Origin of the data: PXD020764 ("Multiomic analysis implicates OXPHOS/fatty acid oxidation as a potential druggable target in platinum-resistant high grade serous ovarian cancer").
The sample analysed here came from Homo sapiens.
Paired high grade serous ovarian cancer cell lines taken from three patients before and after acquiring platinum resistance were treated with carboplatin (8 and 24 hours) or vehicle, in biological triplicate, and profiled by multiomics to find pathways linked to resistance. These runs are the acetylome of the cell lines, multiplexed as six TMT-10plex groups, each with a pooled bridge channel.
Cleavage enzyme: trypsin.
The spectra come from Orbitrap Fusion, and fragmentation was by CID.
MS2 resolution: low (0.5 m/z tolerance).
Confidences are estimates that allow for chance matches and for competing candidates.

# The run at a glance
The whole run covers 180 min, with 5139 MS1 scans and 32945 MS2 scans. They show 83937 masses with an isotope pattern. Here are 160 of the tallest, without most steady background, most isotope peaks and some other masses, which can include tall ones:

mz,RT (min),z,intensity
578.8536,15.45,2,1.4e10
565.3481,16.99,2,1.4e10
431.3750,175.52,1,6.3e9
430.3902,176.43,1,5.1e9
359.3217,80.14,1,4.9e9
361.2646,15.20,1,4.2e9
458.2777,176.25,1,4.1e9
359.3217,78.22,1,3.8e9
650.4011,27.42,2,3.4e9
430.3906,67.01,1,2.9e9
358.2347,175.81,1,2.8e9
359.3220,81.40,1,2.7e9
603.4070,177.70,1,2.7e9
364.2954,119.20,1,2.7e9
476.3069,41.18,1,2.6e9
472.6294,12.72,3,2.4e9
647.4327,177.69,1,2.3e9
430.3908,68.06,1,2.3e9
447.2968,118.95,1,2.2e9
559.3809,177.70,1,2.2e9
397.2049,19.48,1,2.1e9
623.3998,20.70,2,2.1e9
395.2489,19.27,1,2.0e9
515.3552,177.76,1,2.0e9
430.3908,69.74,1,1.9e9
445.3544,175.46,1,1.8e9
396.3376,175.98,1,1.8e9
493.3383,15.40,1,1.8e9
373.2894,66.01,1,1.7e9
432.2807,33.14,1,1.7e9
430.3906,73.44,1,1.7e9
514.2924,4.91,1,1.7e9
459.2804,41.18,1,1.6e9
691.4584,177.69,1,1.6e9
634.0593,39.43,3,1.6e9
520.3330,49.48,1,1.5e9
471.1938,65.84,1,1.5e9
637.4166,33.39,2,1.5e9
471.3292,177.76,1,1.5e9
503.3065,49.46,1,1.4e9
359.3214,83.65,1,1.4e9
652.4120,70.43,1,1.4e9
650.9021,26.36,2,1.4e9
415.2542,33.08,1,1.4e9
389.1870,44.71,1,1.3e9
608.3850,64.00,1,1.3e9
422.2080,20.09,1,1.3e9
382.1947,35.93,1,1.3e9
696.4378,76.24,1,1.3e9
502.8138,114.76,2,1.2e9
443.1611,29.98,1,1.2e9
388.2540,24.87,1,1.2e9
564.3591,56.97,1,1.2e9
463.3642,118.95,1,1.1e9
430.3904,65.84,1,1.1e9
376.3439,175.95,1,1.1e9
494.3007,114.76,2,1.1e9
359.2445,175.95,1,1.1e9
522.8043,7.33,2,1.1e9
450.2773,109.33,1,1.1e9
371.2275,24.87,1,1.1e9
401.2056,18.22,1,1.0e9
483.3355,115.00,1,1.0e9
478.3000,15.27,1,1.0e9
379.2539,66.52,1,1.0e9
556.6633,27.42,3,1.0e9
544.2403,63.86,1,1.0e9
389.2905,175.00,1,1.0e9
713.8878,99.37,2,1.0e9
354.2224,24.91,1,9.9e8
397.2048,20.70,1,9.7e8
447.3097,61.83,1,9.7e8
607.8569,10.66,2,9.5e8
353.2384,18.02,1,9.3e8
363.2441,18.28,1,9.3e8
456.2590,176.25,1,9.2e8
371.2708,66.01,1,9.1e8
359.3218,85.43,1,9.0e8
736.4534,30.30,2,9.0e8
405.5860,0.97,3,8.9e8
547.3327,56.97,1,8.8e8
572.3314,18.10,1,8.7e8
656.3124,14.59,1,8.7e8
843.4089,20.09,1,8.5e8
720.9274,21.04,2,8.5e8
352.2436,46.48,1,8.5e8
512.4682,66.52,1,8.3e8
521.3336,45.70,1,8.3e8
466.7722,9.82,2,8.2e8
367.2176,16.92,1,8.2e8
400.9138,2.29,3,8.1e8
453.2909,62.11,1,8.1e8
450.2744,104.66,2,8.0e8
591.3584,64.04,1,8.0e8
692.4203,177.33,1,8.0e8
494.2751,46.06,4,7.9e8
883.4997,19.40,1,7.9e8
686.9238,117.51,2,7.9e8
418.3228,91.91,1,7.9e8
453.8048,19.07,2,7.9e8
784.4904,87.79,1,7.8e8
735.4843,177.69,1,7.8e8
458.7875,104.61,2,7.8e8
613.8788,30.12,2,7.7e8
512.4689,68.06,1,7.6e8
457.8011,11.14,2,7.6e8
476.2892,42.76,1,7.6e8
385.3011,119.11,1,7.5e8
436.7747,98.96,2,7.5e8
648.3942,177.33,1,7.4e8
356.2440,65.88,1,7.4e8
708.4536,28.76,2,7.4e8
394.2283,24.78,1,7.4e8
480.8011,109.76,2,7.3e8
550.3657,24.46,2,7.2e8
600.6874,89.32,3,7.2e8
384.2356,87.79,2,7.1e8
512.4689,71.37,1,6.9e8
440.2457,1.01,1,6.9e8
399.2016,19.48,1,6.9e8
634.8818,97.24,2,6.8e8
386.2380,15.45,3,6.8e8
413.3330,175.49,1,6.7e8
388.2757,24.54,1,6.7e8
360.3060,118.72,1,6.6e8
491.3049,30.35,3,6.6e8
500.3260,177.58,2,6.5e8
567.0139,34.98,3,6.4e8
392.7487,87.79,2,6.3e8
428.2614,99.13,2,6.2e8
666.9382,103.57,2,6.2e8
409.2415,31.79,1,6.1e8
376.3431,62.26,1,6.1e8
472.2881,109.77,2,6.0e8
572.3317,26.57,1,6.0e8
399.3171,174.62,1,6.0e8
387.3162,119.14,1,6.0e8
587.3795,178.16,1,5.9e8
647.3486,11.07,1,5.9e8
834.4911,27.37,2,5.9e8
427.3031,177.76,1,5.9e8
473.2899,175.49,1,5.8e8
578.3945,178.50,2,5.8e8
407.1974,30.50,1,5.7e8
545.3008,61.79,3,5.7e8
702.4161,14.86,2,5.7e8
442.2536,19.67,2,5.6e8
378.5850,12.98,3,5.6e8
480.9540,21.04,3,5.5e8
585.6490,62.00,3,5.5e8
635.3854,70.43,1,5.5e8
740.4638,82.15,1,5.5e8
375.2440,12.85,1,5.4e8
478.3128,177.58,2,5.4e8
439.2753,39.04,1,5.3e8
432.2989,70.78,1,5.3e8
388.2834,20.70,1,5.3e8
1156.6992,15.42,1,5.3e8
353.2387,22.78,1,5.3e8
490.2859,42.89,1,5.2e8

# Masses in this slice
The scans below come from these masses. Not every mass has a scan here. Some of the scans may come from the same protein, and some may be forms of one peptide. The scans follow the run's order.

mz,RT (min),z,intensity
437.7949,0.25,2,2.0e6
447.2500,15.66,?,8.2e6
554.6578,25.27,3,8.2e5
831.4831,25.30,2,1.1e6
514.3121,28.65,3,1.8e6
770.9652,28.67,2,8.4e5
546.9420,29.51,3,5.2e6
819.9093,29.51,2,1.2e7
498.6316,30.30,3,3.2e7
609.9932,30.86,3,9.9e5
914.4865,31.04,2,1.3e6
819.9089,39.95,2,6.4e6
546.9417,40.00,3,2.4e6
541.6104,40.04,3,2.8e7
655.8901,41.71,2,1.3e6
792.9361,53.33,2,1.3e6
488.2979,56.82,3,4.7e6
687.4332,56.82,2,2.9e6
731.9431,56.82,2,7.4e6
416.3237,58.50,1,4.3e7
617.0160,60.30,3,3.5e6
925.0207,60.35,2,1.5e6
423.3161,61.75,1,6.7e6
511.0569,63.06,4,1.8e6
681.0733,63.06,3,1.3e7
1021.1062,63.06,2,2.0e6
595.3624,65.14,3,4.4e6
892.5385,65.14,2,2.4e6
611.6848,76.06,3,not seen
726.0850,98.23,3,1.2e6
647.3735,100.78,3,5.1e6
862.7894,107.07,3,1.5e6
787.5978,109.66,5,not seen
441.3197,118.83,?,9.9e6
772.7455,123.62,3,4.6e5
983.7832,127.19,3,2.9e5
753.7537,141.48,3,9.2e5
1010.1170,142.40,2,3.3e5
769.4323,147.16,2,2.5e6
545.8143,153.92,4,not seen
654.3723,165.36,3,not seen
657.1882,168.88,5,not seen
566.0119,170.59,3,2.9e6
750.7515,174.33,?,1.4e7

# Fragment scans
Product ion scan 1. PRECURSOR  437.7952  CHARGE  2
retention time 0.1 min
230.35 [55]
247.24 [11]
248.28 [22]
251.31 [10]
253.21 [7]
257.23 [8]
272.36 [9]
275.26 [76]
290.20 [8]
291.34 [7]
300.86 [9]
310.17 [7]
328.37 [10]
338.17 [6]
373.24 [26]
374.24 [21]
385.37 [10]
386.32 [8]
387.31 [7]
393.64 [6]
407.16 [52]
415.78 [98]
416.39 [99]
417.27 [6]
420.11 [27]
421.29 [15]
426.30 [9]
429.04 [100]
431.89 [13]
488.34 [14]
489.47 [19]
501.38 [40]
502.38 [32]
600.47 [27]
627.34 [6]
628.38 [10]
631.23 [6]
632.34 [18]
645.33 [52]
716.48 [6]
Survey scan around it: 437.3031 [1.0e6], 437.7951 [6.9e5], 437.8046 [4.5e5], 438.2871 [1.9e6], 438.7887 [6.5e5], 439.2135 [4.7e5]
Ions assigned: no assignments
Best match: no peptide assigned

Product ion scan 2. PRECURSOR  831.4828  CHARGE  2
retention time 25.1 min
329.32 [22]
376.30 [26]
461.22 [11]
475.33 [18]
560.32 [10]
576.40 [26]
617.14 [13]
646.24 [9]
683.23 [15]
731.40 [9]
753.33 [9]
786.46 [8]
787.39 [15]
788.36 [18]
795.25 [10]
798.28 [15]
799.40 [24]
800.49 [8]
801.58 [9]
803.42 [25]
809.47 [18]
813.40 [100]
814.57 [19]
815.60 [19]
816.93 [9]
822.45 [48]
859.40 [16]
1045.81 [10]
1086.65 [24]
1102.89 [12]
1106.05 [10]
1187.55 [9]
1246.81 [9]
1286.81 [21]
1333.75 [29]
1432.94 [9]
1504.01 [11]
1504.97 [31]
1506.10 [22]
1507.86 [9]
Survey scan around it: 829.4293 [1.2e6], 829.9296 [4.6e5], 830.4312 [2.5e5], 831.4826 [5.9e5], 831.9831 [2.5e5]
Ions assigned:
376.30 y1
475.33 y2
576.40 y3
803.42 y5
1045.81 y9
1102.89 y10
1246.81 y12
1333.75 y13
329.32 b1
560.32 b4
617.14 b5
731.40 b7
788.36 b8
859.40 b9
1086.65 b11
1187.55 b12
1286.81 b13
786.46 y5-NH3
646.24 a6
822.45 precursor-H2O++
Best match: (tmt)-VSGSGGGGAGK(ac)TVK(tmt) [0.99]
From: Transcription factor SOX-11 (SOX11, P35716)

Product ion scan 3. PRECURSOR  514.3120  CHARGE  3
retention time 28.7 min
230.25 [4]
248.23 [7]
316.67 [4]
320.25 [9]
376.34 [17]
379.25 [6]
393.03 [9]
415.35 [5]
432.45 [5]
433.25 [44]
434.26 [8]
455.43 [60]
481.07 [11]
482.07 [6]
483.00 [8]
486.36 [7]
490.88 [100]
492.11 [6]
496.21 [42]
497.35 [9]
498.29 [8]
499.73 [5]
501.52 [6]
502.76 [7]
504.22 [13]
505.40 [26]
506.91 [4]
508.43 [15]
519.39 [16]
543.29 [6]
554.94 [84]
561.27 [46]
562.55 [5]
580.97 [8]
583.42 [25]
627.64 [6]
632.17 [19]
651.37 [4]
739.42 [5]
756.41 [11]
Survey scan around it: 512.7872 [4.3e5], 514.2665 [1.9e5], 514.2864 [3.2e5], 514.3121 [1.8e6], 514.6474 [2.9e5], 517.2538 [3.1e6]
Ions assigned:
376.34 y1
433.25 y2
504.22 y3
561.27 y4
632.17 y5
316.67 y5++
739.42 b7
455.43 b8++
490.88 b9++
519.39 b10++
554.94 b11++
583.42 b12++
543.29 y4-H2O
508.43 precursor-H2O+++
434.26 y2 isotope
Best match: (tmt)-APAAAGAK(ac)AGAGK(tmt) [0.99]
From: Transcription factor SOX-11 (SOX11, P35716)

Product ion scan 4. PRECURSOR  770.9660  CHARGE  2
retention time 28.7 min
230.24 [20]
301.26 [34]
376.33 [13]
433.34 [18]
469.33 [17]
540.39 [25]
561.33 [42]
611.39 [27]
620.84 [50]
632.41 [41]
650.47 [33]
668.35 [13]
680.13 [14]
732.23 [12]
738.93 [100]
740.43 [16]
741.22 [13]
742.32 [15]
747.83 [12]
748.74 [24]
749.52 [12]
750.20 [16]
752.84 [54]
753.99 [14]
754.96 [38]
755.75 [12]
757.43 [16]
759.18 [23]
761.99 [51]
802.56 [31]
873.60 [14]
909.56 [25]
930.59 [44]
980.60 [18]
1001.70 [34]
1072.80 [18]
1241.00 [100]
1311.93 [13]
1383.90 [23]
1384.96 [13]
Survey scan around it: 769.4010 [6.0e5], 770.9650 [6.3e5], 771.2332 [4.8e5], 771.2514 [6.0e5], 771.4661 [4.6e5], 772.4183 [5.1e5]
The same neutral mass as scan 3, at another charge and at about the same time. Recurring here: scan 3's y1, y2, y4 and y5.
Ions assigned:
376.33 y1
433.34 y2
561.33 y4
632.41 y5
802.56 y6
873.60 y7
930.59 y8
1001.70 y9
1072.80 y10
1241.00 y12
620.84 y12++
301.26 b1
469.33 b3
540.39 b4
611.39 b5
668.35 b6
909.56 b8
980.60 b9
650.47 b6-H2O
761.99 precursor-H2O++
Best match: (tmt)-APAAAGAK(ac)AGAGK(tmt) [0.99]
From: Transcription factor SOX-11 (SOX11, P35716)

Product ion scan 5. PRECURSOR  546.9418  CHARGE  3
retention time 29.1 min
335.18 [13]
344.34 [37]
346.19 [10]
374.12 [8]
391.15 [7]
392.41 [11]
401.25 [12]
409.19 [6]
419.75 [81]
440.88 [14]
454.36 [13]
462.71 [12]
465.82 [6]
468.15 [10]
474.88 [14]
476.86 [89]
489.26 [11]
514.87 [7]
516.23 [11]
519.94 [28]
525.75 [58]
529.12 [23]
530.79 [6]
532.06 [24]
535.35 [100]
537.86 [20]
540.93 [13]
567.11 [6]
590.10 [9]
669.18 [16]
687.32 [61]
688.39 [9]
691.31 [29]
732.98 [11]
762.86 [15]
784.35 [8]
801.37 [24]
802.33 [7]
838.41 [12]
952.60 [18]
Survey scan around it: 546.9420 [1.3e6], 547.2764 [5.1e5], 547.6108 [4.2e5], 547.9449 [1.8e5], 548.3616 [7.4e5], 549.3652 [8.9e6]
Ions assigned:
489.26 y4
687.32 y6
344.34 y6++
801.37 y7
401.25 y7++
474.88 y8++
691.31 b4
838.41 b5
419.75 b5++
952.60 b6
476.86 b6++
525.75 b7++
732.98 b11++
335.18 y6-H2O++
784.35 y7-NH3
465.82 y8-H2O++
346.19 a2 or b4++
516.23 b7-H2O++ or a3
540.93 precursor-H2O+++
688.39 y6 isotope
802.33 y7 isotope
Best match: (tmt)-SGK(ac)FM(ox)NPTDQAR [0.99]
From: WW domain-binding protein 11 (WBP11, Q9Y2W2)

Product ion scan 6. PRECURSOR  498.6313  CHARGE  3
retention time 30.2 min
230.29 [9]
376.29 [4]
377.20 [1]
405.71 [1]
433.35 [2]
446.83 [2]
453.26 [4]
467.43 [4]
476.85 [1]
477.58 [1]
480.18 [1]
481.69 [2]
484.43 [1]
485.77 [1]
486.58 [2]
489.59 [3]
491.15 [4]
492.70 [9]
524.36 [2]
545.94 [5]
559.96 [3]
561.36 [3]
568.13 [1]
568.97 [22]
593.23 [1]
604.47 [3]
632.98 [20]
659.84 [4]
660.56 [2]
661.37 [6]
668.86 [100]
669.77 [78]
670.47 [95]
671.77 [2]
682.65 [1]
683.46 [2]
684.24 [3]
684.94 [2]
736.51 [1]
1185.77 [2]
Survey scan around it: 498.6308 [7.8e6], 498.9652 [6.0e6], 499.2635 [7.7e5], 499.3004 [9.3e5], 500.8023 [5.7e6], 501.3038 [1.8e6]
Ions assigned:
376.29 y1
568.97 y8++
230.29 b2++
670.47 b4
467.43 b6++
492.70 precursor-H2O+++
Best match: (tmt)-QTNPTYLAK(tmt) [0.40]
From: Ras GTPase-activating-like protein IQGAP1 (IQGAP1, P46940), if the peptide is right

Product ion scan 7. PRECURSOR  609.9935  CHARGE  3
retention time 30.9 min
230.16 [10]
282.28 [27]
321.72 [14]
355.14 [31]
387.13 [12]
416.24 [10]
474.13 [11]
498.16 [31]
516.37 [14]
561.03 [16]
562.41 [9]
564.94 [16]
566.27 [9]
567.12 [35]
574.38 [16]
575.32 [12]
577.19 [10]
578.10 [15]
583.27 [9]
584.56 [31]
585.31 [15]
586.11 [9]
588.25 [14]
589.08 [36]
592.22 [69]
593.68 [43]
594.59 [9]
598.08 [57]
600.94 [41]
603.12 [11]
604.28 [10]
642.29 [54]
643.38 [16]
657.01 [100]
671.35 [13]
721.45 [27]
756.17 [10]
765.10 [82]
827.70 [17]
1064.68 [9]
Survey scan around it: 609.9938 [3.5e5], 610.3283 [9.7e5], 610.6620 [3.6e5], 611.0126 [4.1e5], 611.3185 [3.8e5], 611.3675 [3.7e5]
Ions assigned:
416.24 y3
321.72 y5++
564.94 y7++
657.01 y9++
721.45 y10++
765.10 y11++
567.12 y12+++
387.13 b3
516.37 b4
603.12 b5
593.68 b8++
827.70 b12++
282.28 b2-H2O
498.16 b4-H2O
642.29 y5 or b9++
Best match: (ac)-SK(ac)SESPK(tmt)EPEQLR [0.99]
From: Heterogeneous nuclear ribonucleoprotein A1 (HNRNPA1, P09651) (or a close relative)

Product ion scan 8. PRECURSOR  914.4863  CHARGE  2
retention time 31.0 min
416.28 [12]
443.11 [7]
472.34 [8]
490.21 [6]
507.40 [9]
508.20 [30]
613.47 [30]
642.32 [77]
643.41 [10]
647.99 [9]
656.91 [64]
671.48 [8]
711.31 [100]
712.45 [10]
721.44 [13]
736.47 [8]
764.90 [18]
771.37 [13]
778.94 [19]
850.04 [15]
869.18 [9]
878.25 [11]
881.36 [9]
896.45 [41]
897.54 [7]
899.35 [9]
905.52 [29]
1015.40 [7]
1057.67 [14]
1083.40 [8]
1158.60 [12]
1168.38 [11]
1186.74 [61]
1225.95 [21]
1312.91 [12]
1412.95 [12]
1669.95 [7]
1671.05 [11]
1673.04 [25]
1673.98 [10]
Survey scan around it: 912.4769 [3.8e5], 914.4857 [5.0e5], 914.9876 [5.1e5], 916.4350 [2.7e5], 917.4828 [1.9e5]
Same neutral mass as scan 7, in a different charge state and at about the same time. Recurring here: that scan's y3, y9++, y10++ and y11++.
Ions assigned:
416.28 y3
642.32 y5
771.37 y6
1225.95 y8
613.47 y8++
1312.91 y9
656.91 y9++
721.44 y10++
764.90 y11++
850.04 y12++
1057.67 b7
1186.74 b8
1412.95 b10
647.99 y9-H2O++
905.52 precursor-H2O++
643.41 y5 isotope
Best match: (ac)-SK(ac)SESPK(tmt)EPEQLR [0.99]
From: Heterogeneous nuclear ribonucleoprotein A1 (HNRNPA1, P09651) (or a close relative)

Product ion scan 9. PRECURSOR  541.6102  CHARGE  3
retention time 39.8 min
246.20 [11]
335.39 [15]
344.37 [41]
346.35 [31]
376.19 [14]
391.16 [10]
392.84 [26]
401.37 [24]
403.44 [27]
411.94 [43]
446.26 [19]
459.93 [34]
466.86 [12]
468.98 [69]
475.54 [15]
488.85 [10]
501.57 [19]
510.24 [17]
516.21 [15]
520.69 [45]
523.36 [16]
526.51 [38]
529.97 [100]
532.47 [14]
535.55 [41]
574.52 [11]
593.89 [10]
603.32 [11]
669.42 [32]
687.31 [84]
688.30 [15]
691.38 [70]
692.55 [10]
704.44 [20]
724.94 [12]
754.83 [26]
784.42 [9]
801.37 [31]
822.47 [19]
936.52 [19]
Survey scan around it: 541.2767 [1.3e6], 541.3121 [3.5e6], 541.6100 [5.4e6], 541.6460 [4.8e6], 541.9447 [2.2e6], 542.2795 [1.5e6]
Relative to scan 5, the neutral mass is about 15.99 Da lighter. Shared peaks include scan 5's b4, y6, y6++, y7 and y7++. Shifted by that mass, divided by the ion's charge: that scan's b5 to 822.47, b5++ to 411.94, b6 to 936.52, b6++ to 468.98, b11++ to 724.94.
Ions assigned:
246.20 y2
687.31 y6
344.37 y6++
801.37 y7
401.37 y7++
466.86 y8++
691.38 b4
822.47 b5
411.94 b5++
936.52 b6
468.98 b6++
724.94 b11++
346.35 b4++ or a2
535.55 precursor-H2O+++
688.30 y6 isotope
692.55 b4 isotope
Best match: (tmt)-SGK(ac)FMNPTDQAR [0.99]
From: WW domain-binding protein 11 (WBP11, Q9Y2W2)

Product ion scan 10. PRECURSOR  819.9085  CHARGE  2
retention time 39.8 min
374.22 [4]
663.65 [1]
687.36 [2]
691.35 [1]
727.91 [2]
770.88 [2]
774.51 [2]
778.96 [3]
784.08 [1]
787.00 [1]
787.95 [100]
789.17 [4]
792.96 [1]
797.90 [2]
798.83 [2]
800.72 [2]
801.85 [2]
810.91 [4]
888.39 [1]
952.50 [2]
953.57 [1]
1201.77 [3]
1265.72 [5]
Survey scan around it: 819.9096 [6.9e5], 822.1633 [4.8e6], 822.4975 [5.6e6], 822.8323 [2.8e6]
Ions assigned:
952.50 b6
810.91 precursor-H2O++
Best match: (tmt)-SGK(ac)FM(ox)NPTDQAR [0.90]
From: WW domain-binding protein 11 (WBP11, Q9Y2W2)

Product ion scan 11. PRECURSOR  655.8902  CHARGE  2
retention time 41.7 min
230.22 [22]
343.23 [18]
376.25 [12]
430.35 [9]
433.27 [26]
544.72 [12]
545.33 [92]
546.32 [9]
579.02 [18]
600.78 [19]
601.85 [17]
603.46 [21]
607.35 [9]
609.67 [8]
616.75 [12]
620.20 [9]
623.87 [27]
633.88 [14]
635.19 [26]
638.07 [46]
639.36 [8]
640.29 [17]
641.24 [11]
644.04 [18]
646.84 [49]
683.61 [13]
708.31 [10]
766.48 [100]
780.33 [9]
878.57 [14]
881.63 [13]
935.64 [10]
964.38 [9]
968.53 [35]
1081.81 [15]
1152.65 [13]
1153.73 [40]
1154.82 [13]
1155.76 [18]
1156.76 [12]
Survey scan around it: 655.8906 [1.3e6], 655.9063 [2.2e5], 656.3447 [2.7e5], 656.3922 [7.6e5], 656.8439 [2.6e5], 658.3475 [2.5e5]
Ions assigned:
376.25 y1
433.27 y2
603.46 y3
766.48 y4
881.63 y5
968.53 y6
343.23 b1
430.35 b2
545.33 b3
708.31 b4
878.57 b5
935.64 b6
646.84 precursor-H2O++
546.32 b3 isotope
Best match: (tmt)-LSDYK(ac)GK(tmt) [0.99]
From: Peroxiredoxin-1 (PRDX1, Q06830) (or a close relative)

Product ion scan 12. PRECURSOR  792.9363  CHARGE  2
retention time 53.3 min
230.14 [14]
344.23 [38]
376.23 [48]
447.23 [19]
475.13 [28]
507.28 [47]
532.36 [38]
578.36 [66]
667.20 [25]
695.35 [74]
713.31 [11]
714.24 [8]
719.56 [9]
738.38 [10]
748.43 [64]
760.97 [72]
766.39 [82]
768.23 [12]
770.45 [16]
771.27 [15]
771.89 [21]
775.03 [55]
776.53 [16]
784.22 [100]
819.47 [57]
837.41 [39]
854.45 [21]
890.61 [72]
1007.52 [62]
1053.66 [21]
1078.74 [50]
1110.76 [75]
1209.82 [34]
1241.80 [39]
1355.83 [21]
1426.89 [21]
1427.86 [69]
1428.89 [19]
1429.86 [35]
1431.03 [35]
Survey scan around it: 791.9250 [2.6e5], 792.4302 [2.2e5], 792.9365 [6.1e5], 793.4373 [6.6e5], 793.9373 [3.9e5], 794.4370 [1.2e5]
Ions assigned:
376.23 y1
507.28 y2
578.36 y3
748.43 y4
819.47 y5
890.61 y6
1053.66 y7
1110.76 y8
1241.80 y9
344.23 b1
475.13 b2
532.36 b3
695.35 b4
766.39 b5
837.41 b6
1007.52 b7
447.23 a2
738.38 a5
784.22 precursor-H2O++
Best match: (tmt)-NMGYAAK(ac)AMK(tmt) [0.99]
From: Charged multivesicular body protein 4b (CHMP4B, Q9H444)

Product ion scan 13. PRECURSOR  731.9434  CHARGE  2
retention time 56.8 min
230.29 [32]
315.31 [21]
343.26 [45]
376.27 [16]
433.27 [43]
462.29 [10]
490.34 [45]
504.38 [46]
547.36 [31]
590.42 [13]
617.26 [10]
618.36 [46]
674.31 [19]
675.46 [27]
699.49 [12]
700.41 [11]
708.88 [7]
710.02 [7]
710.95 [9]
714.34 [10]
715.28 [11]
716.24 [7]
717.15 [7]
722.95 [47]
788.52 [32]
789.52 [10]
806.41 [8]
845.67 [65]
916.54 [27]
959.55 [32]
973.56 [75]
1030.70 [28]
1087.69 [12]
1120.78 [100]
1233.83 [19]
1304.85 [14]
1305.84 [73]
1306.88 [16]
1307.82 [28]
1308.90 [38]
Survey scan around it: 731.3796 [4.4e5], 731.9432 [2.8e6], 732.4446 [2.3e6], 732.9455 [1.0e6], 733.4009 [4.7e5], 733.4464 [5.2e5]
Ions assigned:
376.27 y1
433.27 y2
504.38 y3
674.31 y4
788.52 y6
845.67 y7
916.54 y8
973.56 y9
1120.78 y10
343.26 b1
490.34 b2
547.36 b3
618.36 b4
675.46 b5
959.55 b8
1030.70 b9
1087.69 b10
714.34 b6-H2O
315.31 a1
462.29 a2
590.42 a4
722.95 precursor-H2O++
Best match: (tmt)-LFGAGGGK(ac)AGK(tmt) [0.99]
From: Charged multivesicular body protein 4b (CHMP4B, Q9H444)

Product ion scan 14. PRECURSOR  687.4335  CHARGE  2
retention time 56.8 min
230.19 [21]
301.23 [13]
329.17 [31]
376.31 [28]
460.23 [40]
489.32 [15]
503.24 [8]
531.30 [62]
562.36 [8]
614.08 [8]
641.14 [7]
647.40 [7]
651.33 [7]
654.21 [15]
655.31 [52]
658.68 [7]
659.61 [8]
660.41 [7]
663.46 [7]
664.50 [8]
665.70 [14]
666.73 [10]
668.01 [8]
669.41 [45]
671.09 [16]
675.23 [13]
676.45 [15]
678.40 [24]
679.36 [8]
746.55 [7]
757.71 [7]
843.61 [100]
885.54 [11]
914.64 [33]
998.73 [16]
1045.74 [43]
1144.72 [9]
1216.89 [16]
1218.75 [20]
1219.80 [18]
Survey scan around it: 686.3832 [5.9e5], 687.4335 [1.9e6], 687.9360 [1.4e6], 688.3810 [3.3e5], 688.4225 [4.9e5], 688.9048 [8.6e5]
Ions assigned:
376.31 y1
489.32 y2
659.61 y3
746.55 y4
843.61 y5
914.64 y6
1045.74 y7
329.17 b1
460.23 b2
531.30 b3
885.54 b6
998.73 b7
301.23 a1
503.24 a3
678.40 precursor-H2O++
Best match: (tmt)-VMAPSK(ac)IK(tmt) [0.99]
From: Ubinuclein-1 (UBN1, Q9NPG3)

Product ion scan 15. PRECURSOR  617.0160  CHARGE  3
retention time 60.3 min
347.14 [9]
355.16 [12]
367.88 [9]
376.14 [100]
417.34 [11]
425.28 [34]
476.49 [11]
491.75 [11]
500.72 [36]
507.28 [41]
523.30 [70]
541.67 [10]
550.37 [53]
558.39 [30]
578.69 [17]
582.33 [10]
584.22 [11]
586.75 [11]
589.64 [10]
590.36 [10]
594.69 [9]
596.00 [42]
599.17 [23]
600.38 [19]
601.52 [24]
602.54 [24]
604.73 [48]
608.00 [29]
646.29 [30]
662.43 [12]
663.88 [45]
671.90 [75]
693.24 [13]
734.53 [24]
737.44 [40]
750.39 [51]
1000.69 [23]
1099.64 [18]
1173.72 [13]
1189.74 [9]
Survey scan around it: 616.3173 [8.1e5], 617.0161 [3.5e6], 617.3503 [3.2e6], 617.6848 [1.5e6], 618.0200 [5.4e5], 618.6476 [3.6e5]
Ions assigned:
376.14 y1
523.30 y2
693.24 y3
347.14 y3++
750.39 y4
425.28 y5++
646.29 b4
1000.69 b7
500.72 b7++
1099.64 b8
550.37 b8++
578.69 b9++
663.88 b10++
737.44 b11++
491.75 b7-H2O++
Best match: (tmt)-IMATPEQVGK(ac)M(ox)K(tmt) [0.99]
From: X-ray repair cross-complementing protein 6 (XRCC6, P12956)

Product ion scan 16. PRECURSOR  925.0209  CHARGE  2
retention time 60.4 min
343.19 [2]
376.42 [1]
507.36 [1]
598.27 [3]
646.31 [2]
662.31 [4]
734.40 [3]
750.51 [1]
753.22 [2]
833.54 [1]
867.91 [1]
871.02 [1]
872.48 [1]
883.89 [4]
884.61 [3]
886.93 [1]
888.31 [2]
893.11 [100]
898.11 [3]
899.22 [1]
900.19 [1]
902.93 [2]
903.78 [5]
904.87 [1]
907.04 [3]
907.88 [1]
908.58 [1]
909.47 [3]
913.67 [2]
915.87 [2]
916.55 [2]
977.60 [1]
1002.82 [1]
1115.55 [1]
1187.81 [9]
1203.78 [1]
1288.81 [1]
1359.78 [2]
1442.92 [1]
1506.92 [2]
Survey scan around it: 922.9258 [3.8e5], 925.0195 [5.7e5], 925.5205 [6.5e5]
Ions assigned:
734.40 y4
833.54 y5
1187.81 y8
1359.78 y10
1506.92 y11
343.19 b1
662.31 b4
Best match: (tmt)-IM(ox)ATPEQVGK(ac)MK(tmt) [0.90]
From: X-ray repair cross-complementing protein 6 (XRCC6, P12956)

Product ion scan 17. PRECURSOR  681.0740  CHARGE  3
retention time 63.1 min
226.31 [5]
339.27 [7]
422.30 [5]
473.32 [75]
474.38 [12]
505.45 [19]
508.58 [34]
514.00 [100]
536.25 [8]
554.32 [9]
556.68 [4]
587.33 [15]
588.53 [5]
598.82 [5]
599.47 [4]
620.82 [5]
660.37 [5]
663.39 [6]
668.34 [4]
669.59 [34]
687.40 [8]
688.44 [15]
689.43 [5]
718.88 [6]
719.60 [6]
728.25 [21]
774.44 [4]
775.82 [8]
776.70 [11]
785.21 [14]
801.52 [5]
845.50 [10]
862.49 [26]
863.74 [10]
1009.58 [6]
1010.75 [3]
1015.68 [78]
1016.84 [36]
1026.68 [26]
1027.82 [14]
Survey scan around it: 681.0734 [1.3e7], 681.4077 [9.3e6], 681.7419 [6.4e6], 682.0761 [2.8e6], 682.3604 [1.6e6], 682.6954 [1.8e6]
Ions assigned:
587.33 y3
688.44 y4
801.52 y5
1026.68 y7
514.00 y7++
598.82 y8++
687.40 b5
774.44 b6
845.50 b7
1015.68 b8
508.58 b8++
620.82 b10++
728.25 b12++
1009.58 y7-NH3
718.88 b12-H2O++
473.32 y2 or b3
785.21 y12++ or b13++
862.49 y14-NH3++ or y14-H2O++
689.43 y4 isotope
1010.75 y7-NH3 isotope
1016.84 b8 isotope
1027.82 y7 isotope
Best match: (tmt)-ATATISAK(ac)PQITNPK(tmt) [0.99]
From: WW domain-binding protein 11 (WBP11, Q9Y2W2)

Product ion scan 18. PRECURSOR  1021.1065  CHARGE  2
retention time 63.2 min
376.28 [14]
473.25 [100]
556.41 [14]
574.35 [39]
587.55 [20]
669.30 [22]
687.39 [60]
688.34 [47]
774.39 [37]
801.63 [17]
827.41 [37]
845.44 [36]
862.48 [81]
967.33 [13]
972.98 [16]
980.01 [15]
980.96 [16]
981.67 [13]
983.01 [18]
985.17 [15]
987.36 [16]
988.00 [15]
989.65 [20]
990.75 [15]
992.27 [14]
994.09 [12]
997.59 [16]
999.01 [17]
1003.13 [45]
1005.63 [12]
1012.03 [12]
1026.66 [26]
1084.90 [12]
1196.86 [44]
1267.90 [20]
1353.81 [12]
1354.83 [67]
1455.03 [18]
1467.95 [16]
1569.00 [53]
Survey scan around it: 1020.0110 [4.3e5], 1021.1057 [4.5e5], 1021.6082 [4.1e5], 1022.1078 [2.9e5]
Same neutral mass as scan 17, at another charge and at about the same time. Shared peaks include that scan's b5, b6, b7, y3, y5 and y7.
Ions assigned:
376.28 y1
587.55 y3
801.63 y5
1026.66 y7
1196.86 y8
1267.90 y9
1354.83 y10
1467.95 y11
1569.00 y12
574.35 b4
687.39 b5
774.39 b6
845.44 b7
1353.81 b11
1455.03 b12
556.41 b4-H2O
827.41 b7-H2O
997.59 b8-H2O
473.25 b3 or y2
1012.03 precursor-H2O++
Best match: (tmt)-ATATISAK(ac)PQITNPK(tmt) [0.99]
From: WW domain-binding protein 11 (WBP11, Q9Y2W2)

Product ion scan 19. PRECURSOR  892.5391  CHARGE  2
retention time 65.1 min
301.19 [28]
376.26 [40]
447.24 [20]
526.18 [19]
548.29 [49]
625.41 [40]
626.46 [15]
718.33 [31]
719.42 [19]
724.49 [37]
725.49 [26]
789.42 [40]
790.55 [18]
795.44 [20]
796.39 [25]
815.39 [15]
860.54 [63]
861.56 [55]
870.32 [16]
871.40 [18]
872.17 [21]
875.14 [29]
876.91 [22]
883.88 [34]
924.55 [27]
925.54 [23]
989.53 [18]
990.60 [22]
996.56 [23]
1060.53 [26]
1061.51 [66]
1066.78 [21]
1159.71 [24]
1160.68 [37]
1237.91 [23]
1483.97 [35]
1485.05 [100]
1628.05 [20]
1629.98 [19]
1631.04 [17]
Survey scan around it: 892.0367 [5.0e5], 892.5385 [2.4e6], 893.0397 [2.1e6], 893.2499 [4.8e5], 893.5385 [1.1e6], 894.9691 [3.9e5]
Ions assigned:
376.26 y1
447.24 y2
548.29 y3
718.33 y4
789.42 y5
860.54 y6
989.53 y7
1060.53 y8
1159.71 y9
1483.97 y12
301.19 b1
526.18 b3
625.41 b4
724.49 b5
795.44 b6
924.55 b7
883.88 precursor-H2O++
626.46 b4 isotope
719.42 y4 isotope
790.55 y5 isotope
Best match: (tmt)-APQVVAEAAK(ac)TAK(tmt) [0.99]
From: H/ACA ribonucleoprotein complex subunit DKC1 (DKC1, O60832)

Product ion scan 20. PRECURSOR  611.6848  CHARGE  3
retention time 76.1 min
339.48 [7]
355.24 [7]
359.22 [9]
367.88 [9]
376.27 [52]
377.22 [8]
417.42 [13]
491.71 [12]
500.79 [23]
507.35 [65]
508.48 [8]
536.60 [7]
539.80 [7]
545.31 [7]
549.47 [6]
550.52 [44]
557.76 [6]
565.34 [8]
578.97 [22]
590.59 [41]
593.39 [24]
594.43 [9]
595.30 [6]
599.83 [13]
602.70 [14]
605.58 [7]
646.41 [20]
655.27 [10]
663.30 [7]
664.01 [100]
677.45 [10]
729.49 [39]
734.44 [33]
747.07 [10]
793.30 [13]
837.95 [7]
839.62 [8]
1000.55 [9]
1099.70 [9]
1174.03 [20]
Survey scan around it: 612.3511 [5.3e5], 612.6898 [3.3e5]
Relative to scan 15, the neutral mass is about 15.99 Da lighter. The peaks in common include scan 15's b4, b7, b7++, b8, b8++, b9++, b10++ and y1. Shifted by that mass, divided by the ion's charge: that scan's b11++ to 729.49, y2 to 507.35, y3 to 677.45, y3++ to 339.48, y4 to 734.44.
Ions assigned:
376.27 y1
507.35 y2
677.45 y3
339.48 y3++
734.44 y4
367.88 y4++
417.42 y5++
545.31 b3
646.41 b4
1000.55 b7
500.79 b7++
1099.70 b8
550.52 b8++
578.97 b9++
664.01 b10++
729.49 b11++
491.71 b7-H2O++ or y11-H2O+++
377.22 y1 isotope
508.48 y2 isotope
Best match: (tmt)-IMATPEQVGK(ac)MK(tmt) [0.99]
From: X-ray repair cross-complementing protein 6 (XRCC6, P12956)

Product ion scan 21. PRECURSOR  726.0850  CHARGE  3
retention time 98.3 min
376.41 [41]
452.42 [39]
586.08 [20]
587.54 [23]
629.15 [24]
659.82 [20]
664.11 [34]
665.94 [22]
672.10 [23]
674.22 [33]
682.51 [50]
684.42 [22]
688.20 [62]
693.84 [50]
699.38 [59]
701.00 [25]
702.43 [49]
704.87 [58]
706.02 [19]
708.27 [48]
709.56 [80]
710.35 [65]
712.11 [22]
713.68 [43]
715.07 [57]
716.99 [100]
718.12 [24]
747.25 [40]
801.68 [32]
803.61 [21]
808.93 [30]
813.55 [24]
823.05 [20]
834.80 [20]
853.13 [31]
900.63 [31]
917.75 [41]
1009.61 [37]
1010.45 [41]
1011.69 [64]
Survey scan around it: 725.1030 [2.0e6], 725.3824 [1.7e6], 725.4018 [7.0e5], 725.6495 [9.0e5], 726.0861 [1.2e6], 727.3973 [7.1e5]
Ions assigned:
376.41 y1
682.51 y10++
803.61 y12++
853.13 y13++
917.75 y14++
684.42 b4
813.55 b5
747.25 y11++ or y5
Best match: (tmt)-IEVIEIMTDRGSGK(ac)K(tmt) [0.99]
From: Heterogeneous nuclear ribonucleoprotein A1 (HNRNPA1, P09651) (or a close relative)

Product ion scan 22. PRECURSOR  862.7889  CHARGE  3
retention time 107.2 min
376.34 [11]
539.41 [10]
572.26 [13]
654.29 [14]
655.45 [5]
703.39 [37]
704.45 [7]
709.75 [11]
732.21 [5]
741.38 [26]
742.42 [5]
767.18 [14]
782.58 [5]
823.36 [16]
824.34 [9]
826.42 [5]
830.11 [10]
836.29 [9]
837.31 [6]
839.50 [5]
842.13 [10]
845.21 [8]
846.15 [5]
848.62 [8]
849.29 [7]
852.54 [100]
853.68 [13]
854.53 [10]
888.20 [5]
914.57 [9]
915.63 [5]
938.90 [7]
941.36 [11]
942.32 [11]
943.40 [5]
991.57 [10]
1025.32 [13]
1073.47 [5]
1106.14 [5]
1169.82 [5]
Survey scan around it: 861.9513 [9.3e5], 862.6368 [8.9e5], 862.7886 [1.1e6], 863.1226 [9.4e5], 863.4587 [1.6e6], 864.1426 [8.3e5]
Ions assigned:
376.34 y1
539.41 y2
654.29 y3
741.38 y4
941.36 y6
1169.82 y8
572.26 b4
703.39 b5
709.75 b11++
767.18 b12++
823.36 b13++
1106.14 b18++
914.57 b15-H2O++
836.29 y12++ or y5-H2O
655.45 y3 isotope
704.45 b5 isotope
742.42 y4 isotope
Best match: (tmt)-ATAVMPDGQFK(ac)DISLSDYK(tmt) [0.99]
From: Peroxiredoxin-1 (PRDX1, Q06830)

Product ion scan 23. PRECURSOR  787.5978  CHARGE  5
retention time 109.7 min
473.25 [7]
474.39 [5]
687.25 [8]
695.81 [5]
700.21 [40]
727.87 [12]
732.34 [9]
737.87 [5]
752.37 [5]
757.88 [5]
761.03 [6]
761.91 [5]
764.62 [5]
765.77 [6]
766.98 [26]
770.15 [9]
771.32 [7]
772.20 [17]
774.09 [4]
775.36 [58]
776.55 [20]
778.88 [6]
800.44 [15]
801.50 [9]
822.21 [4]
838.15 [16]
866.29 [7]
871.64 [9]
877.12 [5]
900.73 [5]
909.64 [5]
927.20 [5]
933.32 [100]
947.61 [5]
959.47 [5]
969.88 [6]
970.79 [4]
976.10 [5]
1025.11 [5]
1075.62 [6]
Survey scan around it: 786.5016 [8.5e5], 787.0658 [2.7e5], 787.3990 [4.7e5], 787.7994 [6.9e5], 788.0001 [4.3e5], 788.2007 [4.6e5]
Ions assigned: no assignments
Best match: no peptide assigned

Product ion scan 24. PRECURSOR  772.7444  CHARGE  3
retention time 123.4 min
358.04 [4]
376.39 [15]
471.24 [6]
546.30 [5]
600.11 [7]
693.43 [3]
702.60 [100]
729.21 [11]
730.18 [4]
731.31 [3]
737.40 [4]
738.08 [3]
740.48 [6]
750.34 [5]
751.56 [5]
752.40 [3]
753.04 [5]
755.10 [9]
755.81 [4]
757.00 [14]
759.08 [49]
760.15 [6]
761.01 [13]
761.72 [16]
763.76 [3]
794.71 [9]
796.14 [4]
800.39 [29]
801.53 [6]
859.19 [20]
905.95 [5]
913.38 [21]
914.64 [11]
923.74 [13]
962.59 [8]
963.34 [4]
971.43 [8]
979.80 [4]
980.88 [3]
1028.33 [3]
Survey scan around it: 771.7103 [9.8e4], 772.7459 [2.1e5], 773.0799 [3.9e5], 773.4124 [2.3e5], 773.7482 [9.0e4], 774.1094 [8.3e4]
Ions assigned:
376.39 y1
546.30 y2
702.60 y11++
759.08 y12++
794.71 y13++
859.19 y14++
923.74 y15++
358.04 b3
471.24 b4
600.11 b5
729.21 b6
800.39 b7
913.38 b8
914.64 y15-H2O++
730.18 b6 isotope
801.53 b7 isotope
Best match: (ac)-SVELEEALPVTTAEGMAK(ac)K(tmt) [0.90]
From: Histone H1.10 (H1-10, Q92522)

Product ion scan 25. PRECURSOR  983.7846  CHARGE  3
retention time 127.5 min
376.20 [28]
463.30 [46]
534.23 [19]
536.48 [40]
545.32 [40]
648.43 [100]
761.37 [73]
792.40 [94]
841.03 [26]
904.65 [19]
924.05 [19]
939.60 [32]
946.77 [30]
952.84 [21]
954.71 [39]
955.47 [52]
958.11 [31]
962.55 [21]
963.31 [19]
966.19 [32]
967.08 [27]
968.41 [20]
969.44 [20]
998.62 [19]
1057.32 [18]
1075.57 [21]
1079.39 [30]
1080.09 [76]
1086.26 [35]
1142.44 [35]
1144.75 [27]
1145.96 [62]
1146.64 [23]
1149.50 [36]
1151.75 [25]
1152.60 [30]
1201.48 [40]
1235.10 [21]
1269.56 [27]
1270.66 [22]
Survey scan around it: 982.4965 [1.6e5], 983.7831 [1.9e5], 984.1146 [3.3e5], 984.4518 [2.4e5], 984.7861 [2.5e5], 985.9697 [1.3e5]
Ions assigned:
376.20 y1
463.30 y2
534.23 y3
648.43 y4
761.37 y5
1075.57 y8
841.03 y13++
954.71 y15++
1079.39 y17++
1201.48 y19++
792.40 b6
955.47 b7
1269.56 b10
966.19 b16++
1151.75 b19++
1235.10 b21-H2O++
1270.66 b10 isotope
Best match: (ac)-MEDMNEYSNIEEFAEGSK(ac)INASK(tmt) [0.99]
From: Heterogeneous nuclear ribonucleoprotein D-like (HNRNPDL, O14979)

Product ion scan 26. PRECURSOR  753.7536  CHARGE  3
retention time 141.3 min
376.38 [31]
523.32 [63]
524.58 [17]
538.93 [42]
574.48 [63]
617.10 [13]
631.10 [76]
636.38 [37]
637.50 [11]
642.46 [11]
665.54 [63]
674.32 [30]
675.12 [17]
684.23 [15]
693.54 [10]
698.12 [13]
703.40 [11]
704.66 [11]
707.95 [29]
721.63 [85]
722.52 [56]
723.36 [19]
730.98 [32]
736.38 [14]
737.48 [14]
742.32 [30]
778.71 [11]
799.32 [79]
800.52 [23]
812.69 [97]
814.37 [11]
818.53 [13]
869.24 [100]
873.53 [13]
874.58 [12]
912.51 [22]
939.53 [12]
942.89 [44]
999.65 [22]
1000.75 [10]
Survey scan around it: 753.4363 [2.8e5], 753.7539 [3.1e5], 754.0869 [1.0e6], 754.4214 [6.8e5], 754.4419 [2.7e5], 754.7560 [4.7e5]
Ions assigned:
376.38 y1
523.32 y2
636.38 y3
799.32 y4
912.51 y5
999.65 y6
939.53 b5
538.93 b6++
574.48 b7++
631.10 b8++
674.32 b9++
730.98 b10++
812.69 b11++
869.24 b12++
942.89 b13++
665.54 b9-H2O++
637.50 y3 isotope
800.52 y4 isotope
1000.75 y6 isotope
Best match: (tmt)-C(cam)IYC(cam)IHALSLYLFK(tmt) [0.99]
From: Ras GTPase-activating-like protein IQGAP1 (IQGAP1, P46940)

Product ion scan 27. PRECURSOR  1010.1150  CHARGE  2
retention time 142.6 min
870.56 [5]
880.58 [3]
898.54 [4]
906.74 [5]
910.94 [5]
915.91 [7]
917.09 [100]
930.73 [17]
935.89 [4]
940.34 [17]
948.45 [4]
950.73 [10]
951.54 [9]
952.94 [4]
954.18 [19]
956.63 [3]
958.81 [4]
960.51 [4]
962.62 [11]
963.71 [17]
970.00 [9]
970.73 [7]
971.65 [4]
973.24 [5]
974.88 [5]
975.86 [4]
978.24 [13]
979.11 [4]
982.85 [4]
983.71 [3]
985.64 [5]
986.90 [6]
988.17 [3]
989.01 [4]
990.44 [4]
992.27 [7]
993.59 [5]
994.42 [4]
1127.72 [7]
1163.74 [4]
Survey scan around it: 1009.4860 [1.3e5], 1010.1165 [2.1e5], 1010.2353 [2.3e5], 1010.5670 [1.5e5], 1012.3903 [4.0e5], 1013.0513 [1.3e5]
Ions assigned:
993.59 y6
1163.74 y8
994.42 y6 isotope
Best match: (tmt)-DIVISVGIYNLVQK(tmt) [0.60]
From: X-ray repair cross-complementing protein 6 (XRCC6, P12956), if the peptide is right

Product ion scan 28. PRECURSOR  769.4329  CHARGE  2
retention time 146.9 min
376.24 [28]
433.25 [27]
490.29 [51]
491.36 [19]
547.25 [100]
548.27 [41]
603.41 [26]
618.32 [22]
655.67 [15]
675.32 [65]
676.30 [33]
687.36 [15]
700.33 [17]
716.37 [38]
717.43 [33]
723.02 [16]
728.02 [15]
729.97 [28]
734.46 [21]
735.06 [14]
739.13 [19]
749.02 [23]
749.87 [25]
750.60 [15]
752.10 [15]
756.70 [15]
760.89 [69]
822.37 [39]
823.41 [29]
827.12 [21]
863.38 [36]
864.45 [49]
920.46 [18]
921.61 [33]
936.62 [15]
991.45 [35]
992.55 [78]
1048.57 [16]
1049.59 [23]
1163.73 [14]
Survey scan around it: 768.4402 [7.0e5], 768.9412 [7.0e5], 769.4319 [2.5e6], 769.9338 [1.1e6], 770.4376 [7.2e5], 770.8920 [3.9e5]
Ions assigned:
376.24 y1
490.29 y3
547.25 y4
618.32 y5
675.32 y6
822.37 y7
603.41 b5
716.37 b6
863.38 b7
920.46 b8
991.45 b9
1048.57 b10
433.25 y2 or b4
491.36 y3 isotope
548.27 y4 isotope
676.30 y6 isotope
Best match: (ac)-SVFGK(ac)LFGAGGGK(tmt) [0.99]
From: Charged multivesicular body protein 4b (CHMP4B, Q9H444)

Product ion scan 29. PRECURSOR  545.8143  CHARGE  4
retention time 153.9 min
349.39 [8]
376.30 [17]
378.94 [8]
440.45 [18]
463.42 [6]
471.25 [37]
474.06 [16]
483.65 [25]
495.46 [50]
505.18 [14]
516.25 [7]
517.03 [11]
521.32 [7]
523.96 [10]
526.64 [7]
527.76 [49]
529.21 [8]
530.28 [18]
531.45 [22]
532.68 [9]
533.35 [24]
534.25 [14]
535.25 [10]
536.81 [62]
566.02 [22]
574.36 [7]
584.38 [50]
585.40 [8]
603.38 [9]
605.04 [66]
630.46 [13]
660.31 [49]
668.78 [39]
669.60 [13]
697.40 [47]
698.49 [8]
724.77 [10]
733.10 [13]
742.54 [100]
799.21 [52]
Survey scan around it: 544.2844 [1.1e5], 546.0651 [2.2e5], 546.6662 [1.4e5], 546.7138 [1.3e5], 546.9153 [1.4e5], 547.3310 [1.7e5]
Ions assigned:
474.06 y3
603.38 y4
531.45 y8++
605.04 y9++
668.78 y10++
742.54 y11++
799.21 y12++
471.25 b2
584.38 b3
697.40 b4
733.10 b10++
495.46 y11+++ or y7++
585.40 b3 isotope
698.49 b4 isotope
Best match: (tmt)-QLLLFQFAHHLELWR [0.99]
From: U3 small nucleolar RNA-associated protein 4 homolog (UTP4, Q969X6)

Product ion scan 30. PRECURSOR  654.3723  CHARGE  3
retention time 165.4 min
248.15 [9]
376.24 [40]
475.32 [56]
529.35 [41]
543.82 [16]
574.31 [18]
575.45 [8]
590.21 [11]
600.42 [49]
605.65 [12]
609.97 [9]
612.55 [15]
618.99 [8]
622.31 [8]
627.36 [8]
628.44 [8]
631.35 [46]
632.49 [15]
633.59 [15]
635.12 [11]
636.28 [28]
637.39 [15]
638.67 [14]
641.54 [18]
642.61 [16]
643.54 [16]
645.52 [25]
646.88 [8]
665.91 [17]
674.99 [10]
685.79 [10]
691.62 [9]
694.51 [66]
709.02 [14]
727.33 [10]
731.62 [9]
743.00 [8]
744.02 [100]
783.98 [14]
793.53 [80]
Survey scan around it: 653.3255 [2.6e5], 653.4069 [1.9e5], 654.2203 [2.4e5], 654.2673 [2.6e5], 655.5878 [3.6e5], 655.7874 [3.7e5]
Ions assigned:
376.24 y1
475.32 y2
574.31 y3
631.35 y4
665.91 b9++
694.51 b10++
744.02 b11++
793.53 b12++
543.82 b7-H2O++
600.42 b8-H2O++
575.45 y3 isotope
632.49 y4 isotope
Best match: (tmt)-MSFC(cam)VYSILGVVK(tmt) [0.90]
From: Exportin-5 (XPO5, Q9HAV4)

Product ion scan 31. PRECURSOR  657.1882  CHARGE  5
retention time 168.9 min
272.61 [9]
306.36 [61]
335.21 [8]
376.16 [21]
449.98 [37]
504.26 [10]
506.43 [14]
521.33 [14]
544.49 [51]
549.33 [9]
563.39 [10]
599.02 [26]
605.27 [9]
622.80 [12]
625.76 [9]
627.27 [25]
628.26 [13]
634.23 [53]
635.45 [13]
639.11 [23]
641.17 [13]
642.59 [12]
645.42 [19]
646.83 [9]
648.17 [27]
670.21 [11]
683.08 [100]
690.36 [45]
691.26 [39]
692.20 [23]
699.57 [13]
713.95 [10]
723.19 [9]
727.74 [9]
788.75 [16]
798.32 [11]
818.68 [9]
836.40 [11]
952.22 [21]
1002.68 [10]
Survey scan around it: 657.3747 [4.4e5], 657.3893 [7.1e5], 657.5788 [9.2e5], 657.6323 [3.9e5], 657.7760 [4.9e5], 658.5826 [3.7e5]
Ions assigned:
376.16 y1
544.49 y3
449.98 y6++
506.43 y7++
634.23 y16+++
699.57 b4
952.22 b16++
Best match: (tmt)-NLLEISGPETVPLPNVPSIALPSK(ac)PAK(tmt) [0.90]
From: Charged multivesicular body protein 4b (CHMP4B, Q9H444)

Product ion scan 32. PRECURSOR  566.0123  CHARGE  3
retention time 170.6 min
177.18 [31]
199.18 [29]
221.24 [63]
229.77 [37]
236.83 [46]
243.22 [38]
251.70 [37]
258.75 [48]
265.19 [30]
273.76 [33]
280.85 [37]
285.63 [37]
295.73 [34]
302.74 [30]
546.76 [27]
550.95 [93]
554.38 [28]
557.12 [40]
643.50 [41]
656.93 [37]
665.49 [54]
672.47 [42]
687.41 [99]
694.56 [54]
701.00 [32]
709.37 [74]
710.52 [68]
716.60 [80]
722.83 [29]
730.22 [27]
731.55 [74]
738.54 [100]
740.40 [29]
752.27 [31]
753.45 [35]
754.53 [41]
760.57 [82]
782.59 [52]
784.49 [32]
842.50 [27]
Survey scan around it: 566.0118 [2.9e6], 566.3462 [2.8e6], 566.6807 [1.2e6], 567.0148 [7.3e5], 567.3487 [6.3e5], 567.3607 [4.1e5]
Ions assigned: no assignments
Best match: no reliable match

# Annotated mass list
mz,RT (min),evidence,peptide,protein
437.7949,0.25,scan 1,unknown,-
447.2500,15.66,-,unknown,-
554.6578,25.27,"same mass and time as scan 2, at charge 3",(tmt)-VSGSGGGGAGK(ac)TVK(tmt),SOX11
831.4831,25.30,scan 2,(tmt)-VSGSGGGGAGK(ac)TVK(tmt),SOX11
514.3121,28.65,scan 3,(tmt)-APAAAGAK(ac)AGAGK(tmt),SOX11
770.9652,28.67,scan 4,(tmt)-APAAAGAK(ac)AGAGK(tmt),SOX11
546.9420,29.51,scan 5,(tmt)-SGK(ac)FM(ox)NPTDQAR,WBP11
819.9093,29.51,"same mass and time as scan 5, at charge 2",(tmt)-SGK(ac)FM(ox)NPTDQAR,WBP11
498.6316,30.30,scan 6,(tmt)-QTNPTYLAK(tmt) (only a guess),"IQGAP1, if the peptide is right"
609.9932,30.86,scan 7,(ac)-SK(ac)SESPK(tmt)EPEQLR,HNRNPA1 (or a close relative)
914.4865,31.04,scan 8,(ac)-SK(ac)SESPK(tmt)EPEQLR,HNRNPA1 (or a close relative)
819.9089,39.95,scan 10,(tmt)-SGK(ac)FM(ox)NPTDQAR,WBP11
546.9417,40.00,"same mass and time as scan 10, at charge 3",(tmt)-SGK(ac)FM(ox)NPTDQAR,WBP11
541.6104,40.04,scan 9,(tmt)-SGK(ac)FMNPTDQAR,WBP11
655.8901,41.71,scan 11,(tmt)-LSDYK(ac)GK(tmt),PRDX1 (or a close relative)
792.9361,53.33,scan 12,(tmt)-NMGYAAK(ac)AMK(tmt),CHMP4B
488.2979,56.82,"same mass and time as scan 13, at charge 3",(tmt)-LFGAGGGK(ac)AGK(tmt),CHMP4B
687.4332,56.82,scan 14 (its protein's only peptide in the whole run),(tmt)-VMAPSK(ac)IK(tmt),UBN1 (rests on one peptide)
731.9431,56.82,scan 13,(tmt)-LFGAGGGK(ac)AGK(tmt),CHMP4B
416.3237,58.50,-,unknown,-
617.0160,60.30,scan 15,(tmt)-IMATPEQVGK(ac)M(ox)K(tmt),XRCC6
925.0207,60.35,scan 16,(tmt)-IM(ox)ATPEQVGK(ac)MK(tmt),XRCC6
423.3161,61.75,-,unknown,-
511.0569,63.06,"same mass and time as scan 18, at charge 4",(tmt)-ATATISAK(ac)PQITNPK(tmt),WBP11
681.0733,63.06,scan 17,(tmt)-ATATISAK(ac)PQITNPK(tmt),WBP11
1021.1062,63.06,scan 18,(tmt)-ATATISAK(ac)PQITNPK(tmt),WBP11
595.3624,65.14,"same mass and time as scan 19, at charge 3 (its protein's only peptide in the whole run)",(tmt)-APQVVAEAAK(ac)TAK(tmt),DKC1 (rests on one peptide)
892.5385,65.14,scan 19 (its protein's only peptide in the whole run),(tmt)-APQVVAEAAK(ac)TAK(tmt),DKC1 (rests on one peptide)
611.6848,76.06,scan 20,(tmt)-IMATPEQVGK(ac)MK(tmt),XRCC6
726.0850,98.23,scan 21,(tmt)-IEVIEIMTDRGSGK(ac)K(tmt),HNRNPA1 (or a close relative)
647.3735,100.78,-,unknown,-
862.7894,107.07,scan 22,(tmt)-ATAVMPDGQFK(ac)DISLSDYK(tmt),PRDX1
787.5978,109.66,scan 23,unknown,-
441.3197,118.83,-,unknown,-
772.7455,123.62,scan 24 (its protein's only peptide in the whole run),(ac)-SVELEEALPVTTAEGMAK(ac)K(tmt),H1-10 (rests on one peptide)
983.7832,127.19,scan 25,(ac)-MEDMNEYSNIEEFAEGSK(ac)INASK(tmt),HNRNPDL
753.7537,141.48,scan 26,(tmt)-C(cam)IYC(cam)IHALSLYLFK(tmt),IQGAP1
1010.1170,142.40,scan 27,(tmt)-DIVISVGIYNLVQK(tmt) (uncertain),"XRCC6, if the peptide is right"
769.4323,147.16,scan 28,(ac)-SVFGK(ac)LFGAGGGK(tmt),CHMP4B
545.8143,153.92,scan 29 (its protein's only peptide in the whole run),(tmt)-QLLLFQFAHHLELWR,UTP4 (rests on one peptide)
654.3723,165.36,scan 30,(tmt)-MSFC(cam)VYSILGVVK(tmt),XPO5
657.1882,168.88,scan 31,(tmt)-NLLEISGPETVPLPNVPSIALPSK(ac)PAK(tmt),CHMP4B
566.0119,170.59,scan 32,unknown,-
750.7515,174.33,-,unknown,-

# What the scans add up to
- Scans 2, 3 and 4: 2 peptides of Transcription factor SOX-11 (SOX11, P35716). These scans cover residues 172-184 and 205-218 of its 441 residues.
- Scans 5, 9, 10, 17 and 18: 2 peptides of WW domain-binding protein 11 (WBP11, Q9Y2W2). These scans cover residues 11-22 and 558-572 of its 641 residues.
- Scans 7, 8 and 21: 2 peptides of Heterogeneous nuclear ribonucleoprotein A1 (HNRNPA1, P09651). These scans cover residues 2-14 and 131-145 of its 372 residues. Each could also come from a close relative.
- Scans 11 and 22: 2 peptides of Peroxiredoxin-1 (PRDX1, Q06830). These scans cover residues 17-37 of its 199 residues. 1 of the peptides could also come from a close relative.
- Scans 12, 13, 28 and 31: 4 peptides of Charged multivesicular body protein 4b (CHMP4B, Q9H444). These scans cover residues 2-17, 108-117 and 179-205 of its 224 residues.